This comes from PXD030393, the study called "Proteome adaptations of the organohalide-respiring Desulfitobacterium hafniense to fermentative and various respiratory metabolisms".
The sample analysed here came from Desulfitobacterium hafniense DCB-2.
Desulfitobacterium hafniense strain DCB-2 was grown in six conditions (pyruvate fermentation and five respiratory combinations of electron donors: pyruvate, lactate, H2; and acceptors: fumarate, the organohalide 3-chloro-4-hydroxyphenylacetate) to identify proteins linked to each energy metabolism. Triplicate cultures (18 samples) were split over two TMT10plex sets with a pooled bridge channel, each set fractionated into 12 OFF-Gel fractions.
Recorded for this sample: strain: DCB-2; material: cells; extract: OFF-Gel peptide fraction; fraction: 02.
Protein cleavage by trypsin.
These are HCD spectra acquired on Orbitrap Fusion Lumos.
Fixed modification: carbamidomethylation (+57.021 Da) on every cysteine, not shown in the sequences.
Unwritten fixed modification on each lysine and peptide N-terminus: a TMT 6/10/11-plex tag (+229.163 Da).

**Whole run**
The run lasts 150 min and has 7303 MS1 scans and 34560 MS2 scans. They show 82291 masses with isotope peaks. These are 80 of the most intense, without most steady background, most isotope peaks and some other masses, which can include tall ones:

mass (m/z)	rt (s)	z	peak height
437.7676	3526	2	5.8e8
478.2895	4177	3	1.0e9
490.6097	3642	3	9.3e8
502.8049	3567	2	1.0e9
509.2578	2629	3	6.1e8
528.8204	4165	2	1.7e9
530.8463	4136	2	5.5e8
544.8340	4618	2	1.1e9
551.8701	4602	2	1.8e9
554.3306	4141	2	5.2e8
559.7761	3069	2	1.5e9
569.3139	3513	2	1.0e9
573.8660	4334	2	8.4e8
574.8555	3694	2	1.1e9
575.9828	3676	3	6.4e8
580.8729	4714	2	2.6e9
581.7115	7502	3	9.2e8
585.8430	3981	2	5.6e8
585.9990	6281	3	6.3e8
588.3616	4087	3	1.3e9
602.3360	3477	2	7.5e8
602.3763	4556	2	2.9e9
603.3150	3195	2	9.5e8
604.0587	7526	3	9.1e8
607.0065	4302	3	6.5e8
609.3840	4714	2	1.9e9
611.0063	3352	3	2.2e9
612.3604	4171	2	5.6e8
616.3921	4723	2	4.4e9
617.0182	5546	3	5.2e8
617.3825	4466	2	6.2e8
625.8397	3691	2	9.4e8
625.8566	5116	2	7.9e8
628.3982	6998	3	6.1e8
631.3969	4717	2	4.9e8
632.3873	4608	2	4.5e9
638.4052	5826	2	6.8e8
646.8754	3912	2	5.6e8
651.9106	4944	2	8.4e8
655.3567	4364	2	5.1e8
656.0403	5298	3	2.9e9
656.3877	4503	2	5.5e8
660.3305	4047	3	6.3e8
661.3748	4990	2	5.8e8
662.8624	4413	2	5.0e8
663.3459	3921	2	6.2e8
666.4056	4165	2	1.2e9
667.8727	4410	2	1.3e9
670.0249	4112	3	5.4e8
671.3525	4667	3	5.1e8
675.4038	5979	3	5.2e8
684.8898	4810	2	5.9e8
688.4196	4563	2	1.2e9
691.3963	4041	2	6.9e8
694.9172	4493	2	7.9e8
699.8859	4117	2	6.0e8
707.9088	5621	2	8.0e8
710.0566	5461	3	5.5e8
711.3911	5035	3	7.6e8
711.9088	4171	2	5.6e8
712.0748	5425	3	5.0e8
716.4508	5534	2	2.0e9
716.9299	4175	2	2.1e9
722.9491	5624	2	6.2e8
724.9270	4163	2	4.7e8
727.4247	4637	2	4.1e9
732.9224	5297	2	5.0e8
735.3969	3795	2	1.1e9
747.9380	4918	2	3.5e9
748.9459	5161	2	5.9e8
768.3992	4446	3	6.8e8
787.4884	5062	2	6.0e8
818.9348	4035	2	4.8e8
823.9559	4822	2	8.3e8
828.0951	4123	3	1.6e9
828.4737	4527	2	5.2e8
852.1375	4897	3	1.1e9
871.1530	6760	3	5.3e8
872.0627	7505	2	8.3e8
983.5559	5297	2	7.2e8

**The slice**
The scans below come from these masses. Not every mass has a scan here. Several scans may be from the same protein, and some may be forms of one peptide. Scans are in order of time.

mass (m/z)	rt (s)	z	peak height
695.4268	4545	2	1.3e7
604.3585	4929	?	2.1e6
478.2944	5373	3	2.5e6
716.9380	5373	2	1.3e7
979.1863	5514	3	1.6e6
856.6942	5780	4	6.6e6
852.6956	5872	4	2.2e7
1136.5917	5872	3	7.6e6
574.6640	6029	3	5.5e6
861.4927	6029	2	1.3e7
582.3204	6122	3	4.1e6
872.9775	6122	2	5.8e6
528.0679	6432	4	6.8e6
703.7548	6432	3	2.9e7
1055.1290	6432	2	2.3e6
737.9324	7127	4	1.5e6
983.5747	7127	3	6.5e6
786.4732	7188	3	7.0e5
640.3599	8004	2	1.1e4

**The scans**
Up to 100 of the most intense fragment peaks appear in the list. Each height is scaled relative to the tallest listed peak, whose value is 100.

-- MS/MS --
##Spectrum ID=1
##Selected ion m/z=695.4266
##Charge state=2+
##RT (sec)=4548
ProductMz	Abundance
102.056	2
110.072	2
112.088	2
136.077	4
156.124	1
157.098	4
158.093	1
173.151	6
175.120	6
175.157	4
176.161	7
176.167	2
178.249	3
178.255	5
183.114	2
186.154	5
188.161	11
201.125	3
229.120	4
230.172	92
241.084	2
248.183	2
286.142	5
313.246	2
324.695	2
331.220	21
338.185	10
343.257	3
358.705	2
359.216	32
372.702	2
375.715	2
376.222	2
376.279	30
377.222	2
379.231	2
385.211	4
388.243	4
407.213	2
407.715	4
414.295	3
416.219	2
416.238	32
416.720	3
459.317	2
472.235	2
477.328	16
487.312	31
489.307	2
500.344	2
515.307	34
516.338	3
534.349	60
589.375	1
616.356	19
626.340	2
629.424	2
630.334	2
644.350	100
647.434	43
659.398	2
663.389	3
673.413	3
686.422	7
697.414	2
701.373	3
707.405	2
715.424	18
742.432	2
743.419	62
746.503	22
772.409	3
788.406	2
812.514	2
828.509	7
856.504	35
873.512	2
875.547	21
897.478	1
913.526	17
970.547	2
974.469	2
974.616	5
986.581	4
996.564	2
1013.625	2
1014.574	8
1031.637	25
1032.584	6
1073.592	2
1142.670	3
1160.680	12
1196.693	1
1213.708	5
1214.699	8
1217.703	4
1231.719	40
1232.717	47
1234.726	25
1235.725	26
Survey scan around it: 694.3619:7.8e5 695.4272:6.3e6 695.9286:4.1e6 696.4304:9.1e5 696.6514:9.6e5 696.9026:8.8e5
ID: Q(+0.98)GVEVIGTK
Conf.: 0.99
Runners-up: nothing close
Protein: PRC-barrel domain-containing protein (Dhaf_3061, B8G023)
Assignments: imm. E 102.056, int GV 157.098, int VE-CO 201.125, int VE 229.120, whole tag 230.172, int GVE 286.142, a1 331.220, b1 359.216, y1 376.279, int GVEV 385.211, a2 388.243, b2 416.238, y2-H2O 459.317, y2 477.328, a3 487.312, b3 515.307, y3-H2O 516.338, y3 534.349, a4 616.356, b4-H2O 626.340, y4-H2O 629.424, b4 644.350, y4 647.434, p-H2O++ 686.422, a5 715.424, b5 743.419, y5 746.503, a6 828.509, b6 856.504, y6 875.547, b7 913.526, y7 974.616, a8 986.581, b8-H2O 996.564, y8-H2O 1013.625, b8 1014.574, y8 1031.637

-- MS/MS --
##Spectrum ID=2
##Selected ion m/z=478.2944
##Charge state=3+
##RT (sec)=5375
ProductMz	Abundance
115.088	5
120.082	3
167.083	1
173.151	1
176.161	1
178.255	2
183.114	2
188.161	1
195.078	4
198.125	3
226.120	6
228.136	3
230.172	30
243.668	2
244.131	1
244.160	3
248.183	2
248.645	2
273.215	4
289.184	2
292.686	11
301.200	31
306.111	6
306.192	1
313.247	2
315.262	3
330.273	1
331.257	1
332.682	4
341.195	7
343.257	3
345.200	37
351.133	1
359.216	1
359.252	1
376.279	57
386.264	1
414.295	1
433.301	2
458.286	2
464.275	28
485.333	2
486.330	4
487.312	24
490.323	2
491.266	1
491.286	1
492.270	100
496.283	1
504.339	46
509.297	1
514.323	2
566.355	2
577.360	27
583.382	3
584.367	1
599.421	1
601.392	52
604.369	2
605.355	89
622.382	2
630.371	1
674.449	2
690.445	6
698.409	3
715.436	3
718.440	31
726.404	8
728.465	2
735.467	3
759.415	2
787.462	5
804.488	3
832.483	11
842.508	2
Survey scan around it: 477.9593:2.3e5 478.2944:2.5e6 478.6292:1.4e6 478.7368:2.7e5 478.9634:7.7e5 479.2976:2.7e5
ID: DFILNPQK
Conf.: 0.99
Runners-up: nothing close
Protein: PRC-barrel domain-containing protein (Dhaf_3061, B8G023)
Assignments: imm. F 120.082, int PQ-CO 198.125, int PQ 226.120, int LN 228.136, whole tag 230.172, y2-NH3++ 244.160, y3-NH3++ 292.686, y3++ 301.200, b1 345.200, y1-NH3 359.252, y1 376.279, a2 464.275, y2-H2O 486.330, y2-NH3 487.312, b2 492.270, y2 504.339, a3 577.360, y3-H2O 583.382, y3-NH3 584.367, y3 601.392, b3 605.355, a4 690.445, y4-NH3 698.409, y4 715.436, b4 718.440, a5 804.488, b5 832.483

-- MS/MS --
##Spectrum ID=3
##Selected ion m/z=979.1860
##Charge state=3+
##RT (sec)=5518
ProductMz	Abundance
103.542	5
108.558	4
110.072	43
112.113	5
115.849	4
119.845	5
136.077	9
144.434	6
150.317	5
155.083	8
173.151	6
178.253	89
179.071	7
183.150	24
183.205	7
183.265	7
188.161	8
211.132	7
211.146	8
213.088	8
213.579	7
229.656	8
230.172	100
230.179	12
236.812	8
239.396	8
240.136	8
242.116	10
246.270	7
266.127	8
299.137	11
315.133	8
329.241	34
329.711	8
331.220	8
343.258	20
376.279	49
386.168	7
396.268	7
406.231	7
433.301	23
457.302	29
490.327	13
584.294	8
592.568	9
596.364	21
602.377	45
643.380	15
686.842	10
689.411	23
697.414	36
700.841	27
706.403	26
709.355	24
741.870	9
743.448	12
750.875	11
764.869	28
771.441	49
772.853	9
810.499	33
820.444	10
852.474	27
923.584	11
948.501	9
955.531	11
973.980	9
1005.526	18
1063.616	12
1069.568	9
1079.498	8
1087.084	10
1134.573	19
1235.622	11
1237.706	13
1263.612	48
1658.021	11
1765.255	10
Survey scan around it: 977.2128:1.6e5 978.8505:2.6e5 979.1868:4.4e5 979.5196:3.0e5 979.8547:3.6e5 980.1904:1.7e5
ID: LFTDNQGEEHQVAGEQIITYGK
Conf.: 0.99
Runners-up: nothing close
Protein: PRC-barrel domain-containing protein (Dhaf_3061, B8G023)
Assignments: imm. H 110.072, imm. Y 136.077, whole tag 230.172, int QGE 315.133, b1 343.258, y1 376.279, int AGEQ 386.168, y2 433.301, b2 490.327, y3 596.364, y4 697.414, b10++ 700.841, b4 706.403, b11++ 764.869, y5 810.499, b5 820.444, y6 923.584, b6 948.501, b7 1005.526, b8 1134.573, a9 1235.622, y9 1237.706, b9 1263.612

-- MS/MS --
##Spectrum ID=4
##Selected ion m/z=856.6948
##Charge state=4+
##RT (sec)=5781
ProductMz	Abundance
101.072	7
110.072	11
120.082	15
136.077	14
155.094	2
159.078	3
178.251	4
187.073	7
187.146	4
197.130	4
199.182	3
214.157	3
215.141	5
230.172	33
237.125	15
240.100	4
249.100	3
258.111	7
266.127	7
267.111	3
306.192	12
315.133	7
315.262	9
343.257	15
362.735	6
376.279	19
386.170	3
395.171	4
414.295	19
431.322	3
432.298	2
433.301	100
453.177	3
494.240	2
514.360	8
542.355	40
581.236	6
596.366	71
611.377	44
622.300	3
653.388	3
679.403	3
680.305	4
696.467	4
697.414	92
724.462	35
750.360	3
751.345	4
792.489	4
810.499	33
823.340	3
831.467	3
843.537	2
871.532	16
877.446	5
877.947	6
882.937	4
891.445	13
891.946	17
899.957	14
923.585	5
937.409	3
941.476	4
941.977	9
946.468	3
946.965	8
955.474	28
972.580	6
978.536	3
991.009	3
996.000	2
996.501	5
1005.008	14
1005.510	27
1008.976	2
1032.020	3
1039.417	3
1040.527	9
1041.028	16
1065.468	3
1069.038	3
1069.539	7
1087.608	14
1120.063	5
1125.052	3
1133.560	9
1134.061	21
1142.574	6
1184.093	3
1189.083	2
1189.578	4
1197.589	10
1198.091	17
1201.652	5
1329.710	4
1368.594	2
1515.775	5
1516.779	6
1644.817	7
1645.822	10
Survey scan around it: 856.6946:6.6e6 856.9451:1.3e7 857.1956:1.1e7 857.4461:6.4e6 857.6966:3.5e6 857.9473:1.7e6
ID: no peptide assigned

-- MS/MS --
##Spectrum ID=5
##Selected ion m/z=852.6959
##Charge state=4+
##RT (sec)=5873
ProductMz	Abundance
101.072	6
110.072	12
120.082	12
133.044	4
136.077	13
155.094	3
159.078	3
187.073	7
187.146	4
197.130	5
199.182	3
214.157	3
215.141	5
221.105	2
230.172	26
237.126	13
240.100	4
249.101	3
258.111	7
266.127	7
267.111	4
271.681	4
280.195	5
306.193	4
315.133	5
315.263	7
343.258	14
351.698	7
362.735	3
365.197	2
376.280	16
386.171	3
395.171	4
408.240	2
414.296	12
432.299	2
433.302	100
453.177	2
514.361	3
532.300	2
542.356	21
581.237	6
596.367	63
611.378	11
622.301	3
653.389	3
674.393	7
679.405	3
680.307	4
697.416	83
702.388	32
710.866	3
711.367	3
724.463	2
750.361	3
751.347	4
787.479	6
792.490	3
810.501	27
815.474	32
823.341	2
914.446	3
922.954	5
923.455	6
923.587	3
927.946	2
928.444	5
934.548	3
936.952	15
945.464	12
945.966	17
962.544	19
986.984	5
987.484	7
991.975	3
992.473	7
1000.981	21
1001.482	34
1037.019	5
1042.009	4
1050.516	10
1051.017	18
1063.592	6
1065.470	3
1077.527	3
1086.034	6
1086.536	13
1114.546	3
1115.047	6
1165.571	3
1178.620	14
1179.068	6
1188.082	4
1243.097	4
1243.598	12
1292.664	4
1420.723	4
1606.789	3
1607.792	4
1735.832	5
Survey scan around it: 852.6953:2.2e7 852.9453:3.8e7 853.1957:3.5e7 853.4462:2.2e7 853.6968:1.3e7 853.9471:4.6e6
Compared with scan 3, the neutral mass is about 472.22 Da heavier. The peaks in common include scan 3's b1, y1, y2, y3, y4, y5 and y6. Moved by the same mass: scan 3's b2 to 962.544 (b6 here), b4 to 1178.620 (b8 here), b5 to 1292.664 (b9 here), b6 to 1420.723 (b10 here), b8 to 1606.789 (b12 here).
ID: IAQCLFTDNQGEEHQVAGEQIITYGK
Conf.: 0.99
Runners-up: nothing close
Protein: PRC-barrel domain-containing protein (Dhaf_3061, B8G023)
Assignments: imm. Q 101.072, imm. H 110.072, imm. F 120.082, imm. C(cam) 133.044, imm. Y 136.077, int GE-CO 159.078, int GE 187.073, int IT-CO 187.146, int IT-H2O 197.130, int IT 215.141, whole tag 230.172, int EQ-H2O 240.100, int EH-H2O 249.101, int EQ 258.111, int HQ 266.127, int EH 267.111, int QGE 315.133, a1 315.263, b1 343.258, int HQV 365.197, y1 376.280, int AGEQ 386.171, int EHQ 395.171, b2 414.296, y2 433.302, int GEEH 453.177, a3 514.361, b3 542.356, y3 596.367, a4 674.393, y4-H2O 679.405, y4 697.416, b4 702.388, a5 787.479, y5-H2O 792.490, y5 810.501, b5 815.474, y6 923.587, b14-H2O++ 927.946, b14-NH3++ 928.444, a6 934.548, b14++ 936.952, b6 962.544, b15-H2O++ 991.975, b15-NH3++ 992.473, b15++ 1000.981, b15++ isotope 1001.482, b16-NH3++ 1042.009, b16++ 1050.516, b16++ isotope 1051.017, b7 1063.592, b17-NH3++ 1077.527, b17++ 1086.034, b17++ isotope 1086.536, b18++ 1114.546, b18++ isotope 1115.047, b8 1178.620, b19++ 1179.068, b20++ 1243.097, b20++ isotope 1243.598, b9 1292.664, b10 1420.723, b12 1606.789, b12 isotope 1607.792, b13 1735.832

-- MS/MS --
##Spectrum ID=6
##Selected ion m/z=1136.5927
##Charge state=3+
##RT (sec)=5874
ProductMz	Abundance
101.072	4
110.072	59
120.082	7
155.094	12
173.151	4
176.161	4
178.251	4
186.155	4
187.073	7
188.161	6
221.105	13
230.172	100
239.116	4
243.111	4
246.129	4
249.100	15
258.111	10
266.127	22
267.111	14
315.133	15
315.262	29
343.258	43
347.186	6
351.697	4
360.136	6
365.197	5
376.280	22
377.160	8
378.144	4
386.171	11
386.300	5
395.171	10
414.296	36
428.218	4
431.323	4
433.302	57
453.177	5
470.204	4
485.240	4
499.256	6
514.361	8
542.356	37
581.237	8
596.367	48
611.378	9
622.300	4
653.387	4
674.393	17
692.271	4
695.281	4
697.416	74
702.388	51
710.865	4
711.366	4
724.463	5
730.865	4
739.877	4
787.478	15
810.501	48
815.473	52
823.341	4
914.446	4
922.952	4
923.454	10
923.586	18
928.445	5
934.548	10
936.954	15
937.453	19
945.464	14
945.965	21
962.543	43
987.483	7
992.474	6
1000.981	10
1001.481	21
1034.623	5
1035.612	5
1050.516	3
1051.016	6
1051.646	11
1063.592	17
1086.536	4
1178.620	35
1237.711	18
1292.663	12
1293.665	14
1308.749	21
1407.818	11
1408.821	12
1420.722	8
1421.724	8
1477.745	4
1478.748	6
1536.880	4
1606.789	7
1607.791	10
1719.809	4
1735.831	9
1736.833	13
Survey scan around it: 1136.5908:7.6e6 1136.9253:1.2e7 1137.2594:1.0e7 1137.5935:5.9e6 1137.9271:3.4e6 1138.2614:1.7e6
The same neutral mass as scan 5, in a different charge state and at about the same time. The peaks in common include scan 5's b15++, b16++, y1, y2, y3, y4, y5 and y6.
ID: IAQCLFTDNQGEEHQVAGEQIITYGK
Conf.: 0.99
Runners-up: nothing close
Protein: PRC-barrel domain-containing protein (Dhaf_3061, B8G023)
Assignments: imm. Q 101.072, imm. H 110.072, imm. F 120.082, int GE 187.073, whole tag 230.172, int EH-CO 239.116, int NQ 243.111, int EH-H2O 249.100, int EQ 258.111, int HQ 266.127, int EH 267.111, int QGE 315.133, a1 315.262, b1 343.258, int AQC 360.136, int HQV 365.197, y1 376.280, int EHQ-H2O 377.160, int AGEQ 386.171, a2 386.300, int EHQ 395.171, b2 414.296, int GEQI 428.218, y2 433.302, int GEEH 453.177, a3 514.361, b3 542.356, y3 596.367, a4 674.393, y4 697.416, b4 702.388, a5 787.478, y5 810.501, b5 815.473, y6 923.586, b14-NH3++ 928.445, a6 934.548, b14++ 936.954, b14++ isotope 937.453, b6 962.543, b15-NH3++ 992.474, b15++ 1000.981, b15++ isotope 1001.481, y7-NH3 1034.623, b16++ 1050.516, b16++ isotope 1051.016, y7 1051.646, b7 1063.592, b8 1178.620, y9 1237.711, b9 1292.663, b9 isotope 1293.665, y10 1308.749, y11 1407.818, y11 isotope 1408.821, b10 1420.722, b10 isotope 1421.724, b11 1477.745, b11 isotope 1478.748, b12 1606.789, b12 isotope 1607.791, b13 1735.831, b13 isotope 1736.833

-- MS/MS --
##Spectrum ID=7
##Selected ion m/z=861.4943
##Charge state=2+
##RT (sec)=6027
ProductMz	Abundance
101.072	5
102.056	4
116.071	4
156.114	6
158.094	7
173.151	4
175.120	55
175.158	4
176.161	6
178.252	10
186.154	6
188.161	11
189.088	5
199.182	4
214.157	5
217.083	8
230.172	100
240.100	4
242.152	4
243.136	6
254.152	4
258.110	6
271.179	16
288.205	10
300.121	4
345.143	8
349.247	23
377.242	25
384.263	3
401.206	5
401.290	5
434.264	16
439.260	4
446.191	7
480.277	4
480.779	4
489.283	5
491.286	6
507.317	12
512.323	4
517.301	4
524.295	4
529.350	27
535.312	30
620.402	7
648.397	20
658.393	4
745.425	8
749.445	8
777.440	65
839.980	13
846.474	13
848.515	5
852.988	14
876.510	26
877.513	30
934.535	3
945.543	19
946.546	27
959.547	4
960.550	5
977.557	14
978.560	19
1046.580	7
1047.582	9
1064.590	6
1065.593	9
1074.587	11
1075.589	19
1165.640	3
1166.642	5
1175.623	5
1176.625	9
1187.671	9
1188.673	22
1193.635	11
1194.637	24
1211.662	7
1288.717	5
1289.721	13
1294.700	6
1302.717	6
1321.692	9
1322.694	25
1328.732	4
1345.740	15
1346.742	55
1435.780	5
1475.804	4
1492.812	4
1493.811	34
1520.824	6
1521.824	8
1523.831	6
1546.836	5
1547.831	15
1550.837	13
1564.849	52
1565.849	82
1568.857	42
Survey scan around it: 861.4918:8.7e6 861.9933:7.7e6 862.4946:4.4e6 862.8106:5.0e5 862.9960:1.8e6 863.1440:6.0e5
ID: FGTLEVTSEQIIR
Conf.: 0.99
Runners-up: nothing close
Protein: Flagellar assembly factor FliW (fliW, B8FTV7)
Assignments: imm. Q 101.072, imm. E 102.056, y1-NH3 158.094, y1 175.120, whole tag 230.172, y2-NH3 271.179, y2 288.205, int SEQ 345.143, a1 349.247, b1 377.242, y3-NH3 384.263, int GTLE 401.206, y3 401.290, b2 434.264, int TSEQ 446.191, a3 507.317, y4-NH3 512.323, b3-H2O 517.301, y4 529.350, b3 535.312, a4 620.402, b4 648.397, y5 658.393, y6 745.425, a5 749.445, b5 777.440, y7 846.474, a6 848.515, b6 876.510, y8 945.543, b7-H2O 959.547, b7 977.557, b8-H2O 1046.580, b8-H2O isotope 1047.582, b8 1064.590, y9 1074.587, a9 1165.640, b9-H2O 1175.623, y10 1187.671, b9 1193.635, y11 1288.717, b10 1321.692, y12 1345.740

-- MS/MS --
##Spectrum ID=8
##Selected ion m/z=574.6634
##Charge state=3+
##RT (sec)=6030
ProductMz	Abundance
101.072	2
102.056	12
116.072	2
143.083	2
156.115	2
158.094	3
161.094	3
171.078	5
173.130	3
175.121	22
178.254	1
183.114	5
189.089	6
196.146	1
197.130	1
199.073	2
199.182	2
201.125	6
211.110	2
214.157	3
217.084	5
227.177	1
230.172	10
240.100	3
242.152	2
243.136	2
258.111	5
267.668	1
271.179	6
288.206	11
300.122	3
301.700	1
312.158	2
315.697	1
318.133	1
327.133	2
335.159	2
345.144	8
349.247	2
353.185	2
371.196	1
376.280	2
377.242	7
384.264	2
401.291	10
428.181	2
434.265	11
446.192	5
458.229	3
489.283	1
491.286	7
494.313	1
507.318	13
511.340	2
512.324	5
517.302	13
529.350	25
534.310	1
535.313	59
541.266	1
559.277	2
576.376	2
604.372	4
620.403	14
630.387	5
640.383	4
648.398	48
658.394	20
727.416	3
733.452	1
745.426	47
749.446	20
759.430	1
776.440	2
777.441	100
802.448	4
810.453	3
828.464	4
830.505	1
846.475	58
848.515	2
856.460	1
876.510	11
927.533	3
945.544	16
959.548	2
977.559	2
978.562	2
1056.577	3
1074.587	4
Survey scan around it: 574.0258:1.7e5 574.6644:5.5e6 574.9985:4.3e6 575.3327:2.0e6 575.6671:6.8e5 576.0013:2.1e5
The same neutral mass as scan 7, at another charge and at about the same time. The peaks in common include that scan's y2, y3, y4, y5, y6, y7, y8 and y9.
ID: FGTLEVTSEQIIR
Conf.: 0.99
Runners-up: nothing close
Protein: Flagellar assembly factor FliW (fliW, B8FTV7)
Assignments: imm. Q 101.072, imm. E 102.056, y1-NH3 158.094, int TS-CO 161.094, int TS-H2O 171.078, int VT-CO 173.130, y1 175.121, int VT-H2O 183.114, int TS 189.089, int SE-H2O 199.073, int II-CO 199.182, int VT 201.125, int QI-CO 214.157, int SE 217.084, int II 227.177, whole tag 230.172, int EQ-H2O 240.100, int QI 242.152, int LE 243.136, int EQ 258.111, y2-NH3 271.179, y2 288.206, int TSE-H2O 300.122, int TSE 318.133, int SEQ-H2O 327.133, int SEQ 345.144, a1 349.247, int EQI-H2O 353.185, int EQI 371.196, b1 377.242, y3-NH3 384.264, y3 401.291, b2 434.265, int TSEQ 446.192, int SEQI 458.229, a3 507.318, y4-H2O 511.340, y4-NH3 512.324, b3-H2O 517.302, y4 529.350, b3 535.313, a4 620.403, b4-H2O 630.387, y5-H2O 640.383, b4 648.398, y5 658.394, y6-H2O 727.416, y6 745.426, a5 749.446, b5-H2O 759.430, b5 777.441, y7-H2O 828.464, y7 846.475, a6 848.515, b6 876.510, y8-H2O 927.533, y8 945.544, b7-H2O 959.548, b7 977.559, b7 isotope 978.562, y9-H2O 1056.577, y9 1074.587

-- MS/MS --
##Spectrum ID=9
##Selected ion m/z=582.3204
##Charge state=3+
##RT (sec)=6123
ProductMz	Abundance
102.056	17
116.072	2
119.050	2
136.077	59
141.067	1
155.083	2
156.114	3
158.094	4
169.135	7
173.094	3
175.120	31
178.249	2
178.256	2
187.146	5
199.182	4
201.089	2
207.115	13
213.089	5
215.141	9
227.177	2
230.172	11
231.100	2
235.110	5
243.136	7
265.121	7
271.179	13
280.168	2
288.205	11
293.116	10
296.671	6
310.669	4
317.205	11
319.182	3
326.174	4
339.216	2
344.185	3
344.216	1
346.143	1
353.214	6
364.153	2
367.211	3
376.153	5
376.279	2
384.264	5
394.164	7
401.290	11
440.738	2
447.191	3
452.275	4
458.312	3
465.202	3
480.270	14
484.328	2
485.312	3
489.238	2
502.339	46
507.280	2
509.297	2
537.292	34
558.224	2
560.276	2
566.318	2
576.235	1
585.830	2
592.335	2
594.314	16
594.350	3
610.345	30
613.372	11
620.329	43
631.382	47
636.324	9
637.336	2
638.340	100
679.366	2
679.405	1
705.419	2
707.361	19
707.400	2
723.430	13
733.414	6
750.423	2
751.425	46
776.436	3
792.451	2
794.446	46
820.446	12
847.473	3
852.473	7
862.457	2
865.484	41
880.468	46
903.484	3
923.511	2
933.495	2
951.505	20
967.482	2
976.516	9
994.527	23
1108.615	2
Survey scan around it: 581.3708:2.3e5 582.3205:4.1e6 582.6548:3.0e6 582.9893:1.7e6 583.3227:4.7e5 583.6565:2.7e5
ID: SYGTLEAYETLIR
Conf.: 0.99
Runners-up: nothing close
Protein: MotA/TolQ/ExbB proton channel (Dhaf_4199, B8FTW4)
Assignments: imm. E 102.056, imm. Y 136.077, y1-NH3 158.094, int EA-CO 173.094, y1 175.120, int TL-CO 187.146, int LI-CO 199.182, int EA 201.089, int AY-CO 207.115, int ET-H2O 213.089, int TL 215.141, int LI 227.177, whole tag 230.172, int ET 231.100, int AY 235.110, int LE 243.136, int YE-CO 265.121, y2-NH3 271.179, y2 288.205, int YE 293.116, b1 317.205, int TLE-H2O 326.174, int TLE 344.185, int EAY-H2O 346.143, int EAY 364.153, int YET-H2O 376.153, y3-NH3 384.264, int YET 394.164, y3 401.290, a2 452.275, int AYET 465.202, b2 480.270, y4-H2O 484.328, y4-NH3 485.312, y4 502.339, a3 509.297, b3 537.292, a4 610.345, y5-H2O 613.372, b4-H2O 620.329, y5 631.382, b4 638.340, a5 723.430, b5-H2O 733.414, b5 751.425, y6-H2O 776.436, y6 794.446, y7-H2O 847.473, a6 852.473, b6-H2O 862.457, y7 865.484, b6 880.468, a7 923.511, b7-H2O 933.495, b7 951.505, y8-H2O 976.516, y8 994.527

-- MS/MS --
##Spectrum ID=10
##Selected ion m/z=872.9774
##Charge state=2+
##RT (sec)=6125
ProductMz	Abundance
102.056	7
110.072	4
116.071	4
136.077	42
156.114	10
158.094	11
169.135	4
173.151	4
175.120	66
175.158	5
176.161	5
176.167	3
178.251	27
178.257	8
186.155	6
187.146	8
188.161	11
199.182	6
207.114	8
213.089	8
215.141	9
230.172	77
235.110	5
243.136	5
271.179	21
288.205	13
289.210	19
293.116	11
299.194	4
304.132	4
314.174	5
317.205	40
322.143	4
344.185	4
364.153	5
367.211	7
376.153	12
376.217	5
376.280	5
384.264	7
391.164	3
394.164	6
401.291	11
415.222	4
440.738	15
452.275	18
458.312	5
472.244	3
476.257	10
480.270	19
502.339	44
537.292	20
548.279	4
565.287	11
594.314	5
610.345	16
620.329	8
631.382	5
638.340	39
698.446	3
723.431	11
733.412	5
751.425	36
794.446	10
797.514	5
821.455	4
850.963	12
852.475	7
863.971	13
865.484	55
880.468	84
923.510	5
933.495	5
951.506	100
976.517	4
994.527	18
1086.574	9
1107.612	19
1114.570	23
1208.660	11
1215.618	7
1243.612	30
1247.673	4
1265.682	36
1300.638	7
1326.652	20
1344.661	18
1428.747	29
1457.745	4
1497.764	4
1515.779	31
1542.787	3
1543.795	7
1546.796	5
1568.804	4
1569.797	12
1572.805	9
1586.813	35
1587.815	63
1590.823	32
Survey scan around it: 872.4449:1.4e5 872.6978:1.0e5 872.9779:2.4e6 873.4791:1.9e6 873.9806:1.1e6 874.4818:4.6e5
The same neutral mass as scan 9, in a different charge state and at about the same time. The peaks in common include scan 9's y1, y2, y3, y4, y5, y6, y7 and y8.
ID: SYGTLEAYETLIR
Conf.: 0.99
Runners-up: nothing close
Protein: MotA/TolQ/ExbB proton channel (Dhaf_4199, B8FTW4)
Assignments: imm. E 102.056, imm. Y 136.077, y1-NH3 158.094, y1 175.120, int TL-CO 187.146, int AY-CO 207.114, int TL 215.141, whole tag 230.172, int AY 235.110, int LE 243.136, y2-NH3 271.179, y2 288.205, a1 289.210, int YE 293.116, int YGT-H2O 304.132, int LEA 314.174, b1 317.205, int YGT 322.143, int TLE 344.185, int EAY 364.153, int YET-H2O 376.153, y3-NH3 384.264, int YET 394.164, y3 401.291, int TLEA 415.222, a2 452.275, b2 480.270, y4 502.339, b3 537.292, a4 610.345, b4-H2O 620.329, y5 631.382, b4 638.340, a5 723.431, b5-H2O 733.412, b5 751.425, y6 794.446, a6 852.475, p-H2O++ 863.971, y7 865.484, b6 880.468, a7 923.510, b7-H2O 933.495, b7 951.506, y8-H2O 976.517, y8 994.527, a8 1086.574, y9 1107.612, b8 1114.570, y10 1208.660, a9 1215.618, b9 1243.612, y11-H2O 1247.673, y11 1265.682, b10-H2O 1326.652, b10 1344.661, y12 1428.747, b11 1457.745

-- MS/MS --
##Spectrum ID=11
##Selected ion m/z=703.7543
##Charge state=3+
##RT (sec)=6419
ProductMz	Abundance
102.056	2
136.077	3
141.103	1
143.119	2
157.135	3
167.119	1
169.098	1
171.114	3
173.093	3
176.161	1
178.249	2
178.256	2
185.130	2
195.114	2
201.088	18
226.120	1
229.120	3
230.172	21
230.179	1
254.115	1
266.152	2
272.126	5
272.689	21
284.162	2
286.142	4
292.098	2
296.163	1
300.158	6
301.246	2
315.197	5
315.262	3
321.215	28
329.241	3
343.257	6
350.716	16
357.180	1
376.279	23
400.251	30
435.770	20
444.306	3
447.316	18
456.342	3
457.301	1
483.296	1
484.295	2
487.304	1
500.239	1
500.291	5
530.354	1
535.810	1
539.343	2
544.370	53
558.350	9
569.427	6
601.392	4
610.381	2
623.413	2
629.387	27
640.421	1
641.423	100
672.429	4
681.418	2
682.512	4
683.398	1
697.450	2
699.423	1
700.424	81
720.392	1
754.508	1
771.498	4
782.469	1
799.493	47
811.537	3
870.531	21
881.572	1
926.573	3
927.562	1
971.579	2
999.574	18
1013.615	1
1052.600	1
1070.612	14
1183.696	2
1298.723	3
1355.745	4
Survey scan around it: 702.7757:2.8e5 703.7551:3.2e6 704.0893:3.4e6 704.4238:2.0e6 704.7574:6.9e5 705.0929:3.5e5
ID: ITNAAVAEALDGLPPAK
Conf.: 0.99
Runners-up: nothing close
Protein: FeS cluster assembly scaffold protein NifU (Dhaf_3580, B8FQR0)
Assignments: imm. E 102.056, int PA-CO 141.103, int AV-CO 143.119, int AL-CO 157.135, int PP-CO 167.119, int PA 169.098, int AV 171.114, int AE-CO 173.093, int AL 185.130, int PP 195.114, int AE 201.088, int LD 229.120, whole tag 230.172, int AEA-H2O 254.115, int PPA 266.152, int AEA 272.126, y3++ 272.689, int LDG 286.142, int VAE 300.158, a1 315.262, y4++ 321.215, b1 343.257, int ALDG 357.180, y1 376.279, b2 444.306, y2 447.316, a3 530.354, y3 544.370, b3 558.350, a4 601.392, y4-H2O 623.413, b4 629.387, y4 641.423, a5 672.429, b5-NH3 683.398, b5 700.424, y5 754.508, a6 771.498, b6-NH3 782.469, b6 799.493, y6 811.537, b7 870.531, a8 971.579, b8 999.574, b9-H2O 1052.600, b9 1070.612, b10 1183.696, b11 1298.723, b12 1355.745

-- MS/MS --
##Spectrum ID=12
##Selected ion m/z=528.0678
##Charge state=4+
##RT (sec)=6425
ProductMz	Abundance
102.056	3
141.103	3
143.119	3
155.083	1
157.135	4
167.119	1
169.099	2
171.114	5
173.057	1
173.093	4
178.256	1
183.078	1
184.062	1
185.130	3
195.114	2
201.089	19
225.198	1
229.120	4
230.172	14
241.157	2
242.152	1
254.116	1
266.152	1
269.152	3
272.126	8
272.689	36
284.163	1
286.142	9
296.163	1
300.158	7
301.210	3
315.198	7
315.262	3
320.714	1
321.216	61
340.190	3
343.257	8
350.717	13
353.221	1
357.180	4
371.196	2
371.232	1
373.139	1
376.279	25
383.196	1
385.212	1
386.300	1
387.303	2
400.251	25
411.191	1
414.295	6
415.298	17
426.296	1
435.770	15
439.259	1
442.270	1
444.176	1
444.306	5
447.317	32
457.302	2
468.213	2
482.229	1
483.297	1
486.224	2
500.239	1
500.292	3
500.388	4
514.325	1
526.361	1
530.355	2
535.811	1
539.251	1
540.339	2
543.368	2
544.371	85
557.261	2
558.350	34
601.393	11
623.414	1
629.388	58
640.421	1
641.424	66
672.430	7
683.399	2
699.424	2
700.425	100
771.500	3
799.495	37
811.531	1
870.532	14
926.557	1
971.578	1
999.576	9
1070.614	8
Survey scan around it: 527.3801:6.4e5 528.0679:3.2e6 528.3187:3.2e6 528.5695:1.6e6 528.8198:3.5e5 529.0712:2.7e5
The same neutral mass as scan 11, at another charge and at about the same time. Shared peaks include that scan's b9, y1, y2, y3, y3++, y4, y4++ and y6.
ID: ITNAAVAEALDGLPPAK
Conf.: 0.99
Runners-up: nothing close
Protein: FeS cluster assembly scaffold protein NifU (Dhaf_3580, B8FQR0)
Assignments: imm. E 102.056, int PA-CO 141.103, int AV-CO 143.119, int AL-CO 157.135, int PP-CO 167.119, int PA 169.099, int AV 171.114, int DG 173.057, int AE-CO 173.093, int AE-H2O 183.078, int AL 185.130, int PP 195.114, int AE 201.089, int LD 229.120, whole tag 230.172, int AAV 242.152, int AEA-H2O 254.116, int PPA 266.152, int AEA 272.126, y3++ 272.689, int LDG 286.142, int VAE 300.158, a1 315.262, y4++ 321.216, b1 343.257, int ALDG 357.180, int AVAE 371.196, y1 376.279, int DGLP 383.196, int AEAL 385.212, b2-H2O 426.296, b2 444.306, y2 447.317, y3-H2O 526.361, a3 530.355, b3-H2O 540.339, y3 544.371, b3 558.350, a4 601.393, y4-H2O 623.414, b4 629.388, y4 641.424, a5 672.430, b5-NH3 683.399, b5 700.425, a6 771.500, b6 799.495, y6 811.531, b7 870.532, y7 926.557, a8 971.578, b8 999.576, b9 1070.614

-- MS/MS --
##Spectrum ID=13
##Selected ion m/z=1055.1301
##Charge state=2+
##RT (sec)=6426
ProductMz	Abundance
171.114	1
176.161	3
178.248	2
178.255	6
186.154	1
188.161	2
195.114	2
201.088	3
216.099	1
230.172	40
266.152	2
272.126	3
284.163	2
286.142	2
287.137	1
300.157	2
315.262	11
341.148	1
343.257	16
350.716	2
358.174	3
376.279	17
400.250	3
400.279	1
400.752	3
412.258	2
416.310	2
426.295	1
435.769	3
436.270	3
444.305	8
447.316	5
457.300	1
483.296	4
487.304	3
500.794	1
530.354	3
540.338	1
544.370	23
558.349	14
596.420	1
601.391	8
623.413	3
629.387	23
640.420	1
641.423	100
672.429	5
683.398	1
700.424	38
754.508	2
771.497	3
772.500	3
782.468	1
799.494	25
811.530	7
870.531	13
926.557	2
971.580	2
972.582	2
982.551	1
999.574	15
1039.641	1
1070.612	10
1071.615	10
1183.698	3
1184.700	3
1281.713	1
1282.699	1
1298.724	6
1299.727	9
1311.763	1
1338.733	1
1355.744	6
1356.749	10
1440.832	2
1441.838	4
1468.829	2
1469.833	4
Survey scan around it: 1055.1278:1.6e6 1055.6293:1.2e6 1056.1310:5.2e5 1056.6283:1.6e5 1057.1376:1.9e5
Same neutral mass as scan 12, at another charge and at about the same time. The peaks in common include that scan's b8, b9, y1, y2, y3, y4, y6 and y7.
ID: ITNAAVAEALDGLPPAK
Conf.: 0.99
Runners-up: nothing close
Protein: FeS cluster assembly scaffold protein NifU (Dhaf_3580, B8FQR0)
Assignments: int AV 171.114, int PP 195.114, int AE 201.088, int TN 216.099, whole tag 230.172, int PPA 266.152, int AEA 272.126, int LDG 286.142, int TNA 287.137, int VAE 300.157, a1 315.262, b1 343.257, int TNAA 358.174, y1 376.279, a2 416.310, b2-H2O 426.295, b2 444.305, y2 447.316, a3 530.354, b3-H2O 540.338, y3 544.370, b3 558.349, a4 601.391, y4-H2O 623.413, b4 629.387, y4 641.423, a5 672.429, b5-NH3 683.398, b5 700.424, y5 754.508, a6 771.497, b6-NH3 782.468, b6 799.494, y6 811.530, b7 870.531, y7 926.557, a8 971.580, a8 isotope 972.582, b8-NH3 982.551, b8 999.574, y8 1039.641, b9 1070.612, b9 isotope 1071.615, b10 1183.698, b10 isotope 1184.700, b11 1298.724, b11 isotope 1299.727, b12 1355.744, b12 isotope 1356.749, a13 1440.832, b13 1468.829

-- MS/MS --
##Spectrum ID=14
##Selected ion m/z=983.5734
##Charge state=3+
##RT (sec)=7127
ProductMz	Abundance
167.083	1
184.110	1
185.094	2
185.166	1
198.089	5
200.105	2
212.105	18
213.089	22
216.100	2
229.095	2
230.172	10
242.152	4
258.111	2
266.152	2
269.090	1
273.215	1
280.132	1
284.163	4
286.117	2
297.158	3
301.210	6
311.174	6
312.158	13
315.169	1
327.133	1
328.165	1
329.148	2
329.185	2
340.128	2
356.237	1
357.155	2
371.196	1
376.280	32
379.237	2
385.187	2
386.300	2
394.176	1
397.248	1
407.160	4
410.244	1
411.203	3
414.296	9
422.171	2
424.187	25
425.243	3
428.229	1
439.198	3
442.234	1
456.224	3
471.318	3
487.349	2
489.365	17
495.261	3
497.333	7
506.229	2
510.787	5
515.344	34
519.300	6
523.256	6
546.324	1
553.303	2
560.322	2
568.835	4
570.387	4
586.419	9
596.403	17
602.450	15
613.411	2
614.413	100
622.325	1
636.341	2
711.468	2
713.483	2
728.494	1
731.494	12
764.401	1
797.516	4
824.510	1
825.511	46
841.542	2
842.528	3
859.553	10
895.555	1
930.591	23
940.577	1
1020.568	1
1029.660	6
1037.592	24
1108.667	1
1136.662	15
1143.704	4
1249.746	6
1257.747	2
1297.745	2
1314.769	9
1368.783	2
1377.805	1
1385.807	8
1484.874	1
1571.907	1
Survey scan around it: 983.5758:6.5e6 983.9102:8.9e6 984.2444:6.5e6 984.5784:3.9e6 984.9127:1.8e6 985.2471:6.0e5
ID: ALTVPNPDVIQSVAGNNVAQELIK
Conf.: 0.99
Runners-up: nothing close
Protein: PRC-barrel domain-containing protein (Dhaf_3061, B8G023)
Assignments: int PN-CO 184.110, int PD-CO 185.094, int QS-H2O 198.089, int AQ 200.105, int PN 212.105, int PD 213.089, int QS 216.100, int NN 229.095, whole tag 230.172, int IQ 242.152, int QE 258.111, a1 273.215, int GNN 286.117, int QSV-H2O 297.158, b1 301.210, int VPN 311.174, int PDV 312.158, int QSV 315.169, int NPD 327.133, int NNV 328.165, int AQE 329.148, int IQS 329.185, int AGNN 357.155, int QEL 371.196, y1 376.280, int GNNV 385.187, a2 386.300, b2 414.296, int PNPD 424.187, int PDVI 425.243, int AQEL 442.234, a3 487.349, y2 489.365, b3-H2O 497.333, b3 515.344, int PNPDV 523.256, int PDVIQ 553.303, a4 586.419, b4-H2O 596.403, y3 602.450, b4 614.413, int PNPDVI 636.341, b5 711.468, y4-H2O 713.483, y4 731.494, a6 797.516, b6 825.511, y5-H2O 841.542, y5-NH3 842.528, y5 859.553, y6 930.591, b8-NH3 1020.568, y7 1029.660, b8 1037.592, a9 1108.667, b9 1136.662, y8 1143.704, b10 1249.746, y9 1257.747, y10-NH3 1297.745, y10 1314.769, y11-NH3 1368.783, b11 1377.805, y11 1385.807, y12 1484.874, y13 1571.907

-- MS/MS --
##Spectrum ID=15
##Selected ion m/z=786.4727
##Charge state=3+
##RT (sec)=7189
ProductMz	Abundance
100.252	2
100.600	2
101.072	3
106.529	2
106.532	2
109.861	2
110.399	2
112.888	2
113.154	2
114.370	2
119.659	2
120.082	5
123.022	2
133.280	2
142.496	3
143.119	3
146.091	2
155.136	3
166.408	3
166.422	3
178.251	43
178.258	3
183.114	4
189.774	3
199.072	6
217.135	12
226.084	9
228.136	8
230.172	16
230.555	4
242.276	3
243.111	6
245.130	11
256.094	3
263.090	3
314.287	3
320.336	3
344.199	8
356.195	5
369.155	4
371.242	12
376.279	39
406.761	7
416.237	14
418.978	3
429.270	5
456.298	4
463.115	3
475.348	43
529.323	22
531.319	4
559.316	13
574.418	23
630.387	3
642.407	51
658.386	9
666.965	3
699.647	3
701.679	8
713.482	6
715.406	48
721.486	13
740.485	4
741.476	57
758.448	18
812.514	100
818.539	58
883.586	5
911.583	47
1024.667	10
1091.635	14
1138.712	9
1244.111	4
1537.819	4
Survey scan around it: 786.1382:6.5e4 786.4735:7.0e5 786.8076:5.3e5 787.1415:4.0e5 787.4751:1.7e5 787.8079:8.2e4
ID: GEILVAVINQGSEPFVVK
Conf.: 0.99
Runners-up: nothing close
Protein: Deoxyuridine 5'-triphosphate nucleotidohydrolase (dut, B8FQZ6)
Assignments: imm. Q 101.072, imm. F 120.082, int PF-CO 217.135, int IN 228.136, whole tag 230.172, int NQ 243.111, int PF 245.130, int PFV 344.199, int INQ 356.195, y1 376.279, b2 416.237, y2 475.348, b3 529.323, y3 574.418, b4 642.407, a5 713.482, y11-NH3++ 715.406, y4 721.486, b5 741.476, b6 812.514, y5 818.539, a7 883.586, b7 911.583, b8 1024.667, y8 1091.635, b9 1138.712

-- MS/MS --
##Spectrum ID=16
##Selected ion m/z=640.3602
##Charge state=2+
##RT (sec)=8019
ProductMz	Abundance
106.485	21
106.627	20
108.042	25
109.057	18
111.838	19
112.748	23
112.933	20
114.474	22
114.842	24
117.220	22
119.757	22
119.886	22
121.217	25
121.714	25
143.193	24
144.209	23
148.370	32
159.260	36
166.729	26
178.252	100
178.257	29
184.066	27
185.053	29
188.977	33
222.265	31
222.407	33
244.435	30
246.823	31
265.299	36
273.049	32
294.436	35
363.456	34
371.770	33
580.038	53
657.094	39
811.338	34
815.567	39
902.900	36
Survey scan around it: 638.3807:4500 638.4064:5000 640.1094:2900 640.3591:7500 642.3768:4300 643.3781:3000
ID: unidentified

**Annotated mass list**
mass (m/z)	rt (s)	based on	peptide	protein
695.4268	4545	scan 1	Q(+0.98)GVEVIGTK	PRC-barrel domain-containing protein (B8G023)
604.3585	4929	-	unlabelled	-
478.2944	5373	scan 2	DFILNPQK	PRC-barrel domain-containing protein (B8G023)
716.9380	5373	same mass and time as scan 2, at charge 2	DFILNPQK	PRC-barrel domain-containing protein (B8G023)
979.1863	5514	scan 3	LFTDNQGEEHQVAGEQIITYGK	PRC-barrel domain-containing protein (B8G023)
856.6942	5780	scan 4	unlabelled	-
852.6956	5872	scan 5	IAQCLFTDNQGEEHQVAGEQIITYGK	PRC-barrel domain-containing protein (B8G023)
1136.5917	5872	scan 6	IAQCLFTDNQGEEHQVAGEQIITYGK	PRC-barrel domain-containing protein (B8G023)
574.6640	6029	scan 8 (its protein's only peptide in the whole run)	FGTLEVTSEQIIR	fliW (rests on one peptide)
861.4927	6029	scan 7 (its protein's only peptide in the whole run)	FGTLEVTSEQIIR	fliW (rests on one peptide)
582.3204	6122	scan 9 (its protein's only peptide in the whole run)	SYGTLEAYETLIR	MotA/TolQ/ExbB proton channel (B8FTW4) (rests on one peptide)
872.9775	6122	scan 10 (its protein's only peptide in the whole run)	SYGTLEAYETLIR	MotA/TolQ/ExbB proton channel (B8FTW4) (rests on one peptide)
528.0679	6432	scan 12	ITNAAVAEALDGLPPAK	FeS cluster assembly scaffold protein NifU (B8FQR0)
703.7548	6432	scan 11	ITNAAVAEALDGLPPAK	FeS cluster assembly scaffold protein NifU (B8FQR0)
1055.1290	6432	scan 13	ITNAAVAEALDGLPPAK	FeS cluster assembly scaffold protein NifU (B8FQR0)
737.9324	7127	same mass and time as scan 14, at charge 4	ALTVPNPDVIQSVAGNNVAQELIK	PRC-barrel domain-containing protein (B8G023)
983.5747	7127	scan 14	ALTVPNPDVIQSVAGNNVAQELIK	PRC-barrel domain-containing protein (B8G023)
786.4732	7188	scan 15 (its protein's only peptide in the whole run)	GEILVAVINQGSEPFVVK	dut (rests on one peptide)
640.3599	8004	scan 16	unlabelled	-

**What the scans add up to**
- Scans 1, 2, 3, 5, 6 and 14: 5 peptides of PRC-barrel domain-containing protein (Dhaf_3061, B8G023). These scans cover residues 26-33, 65-97 and 121-146 of its 268 residues.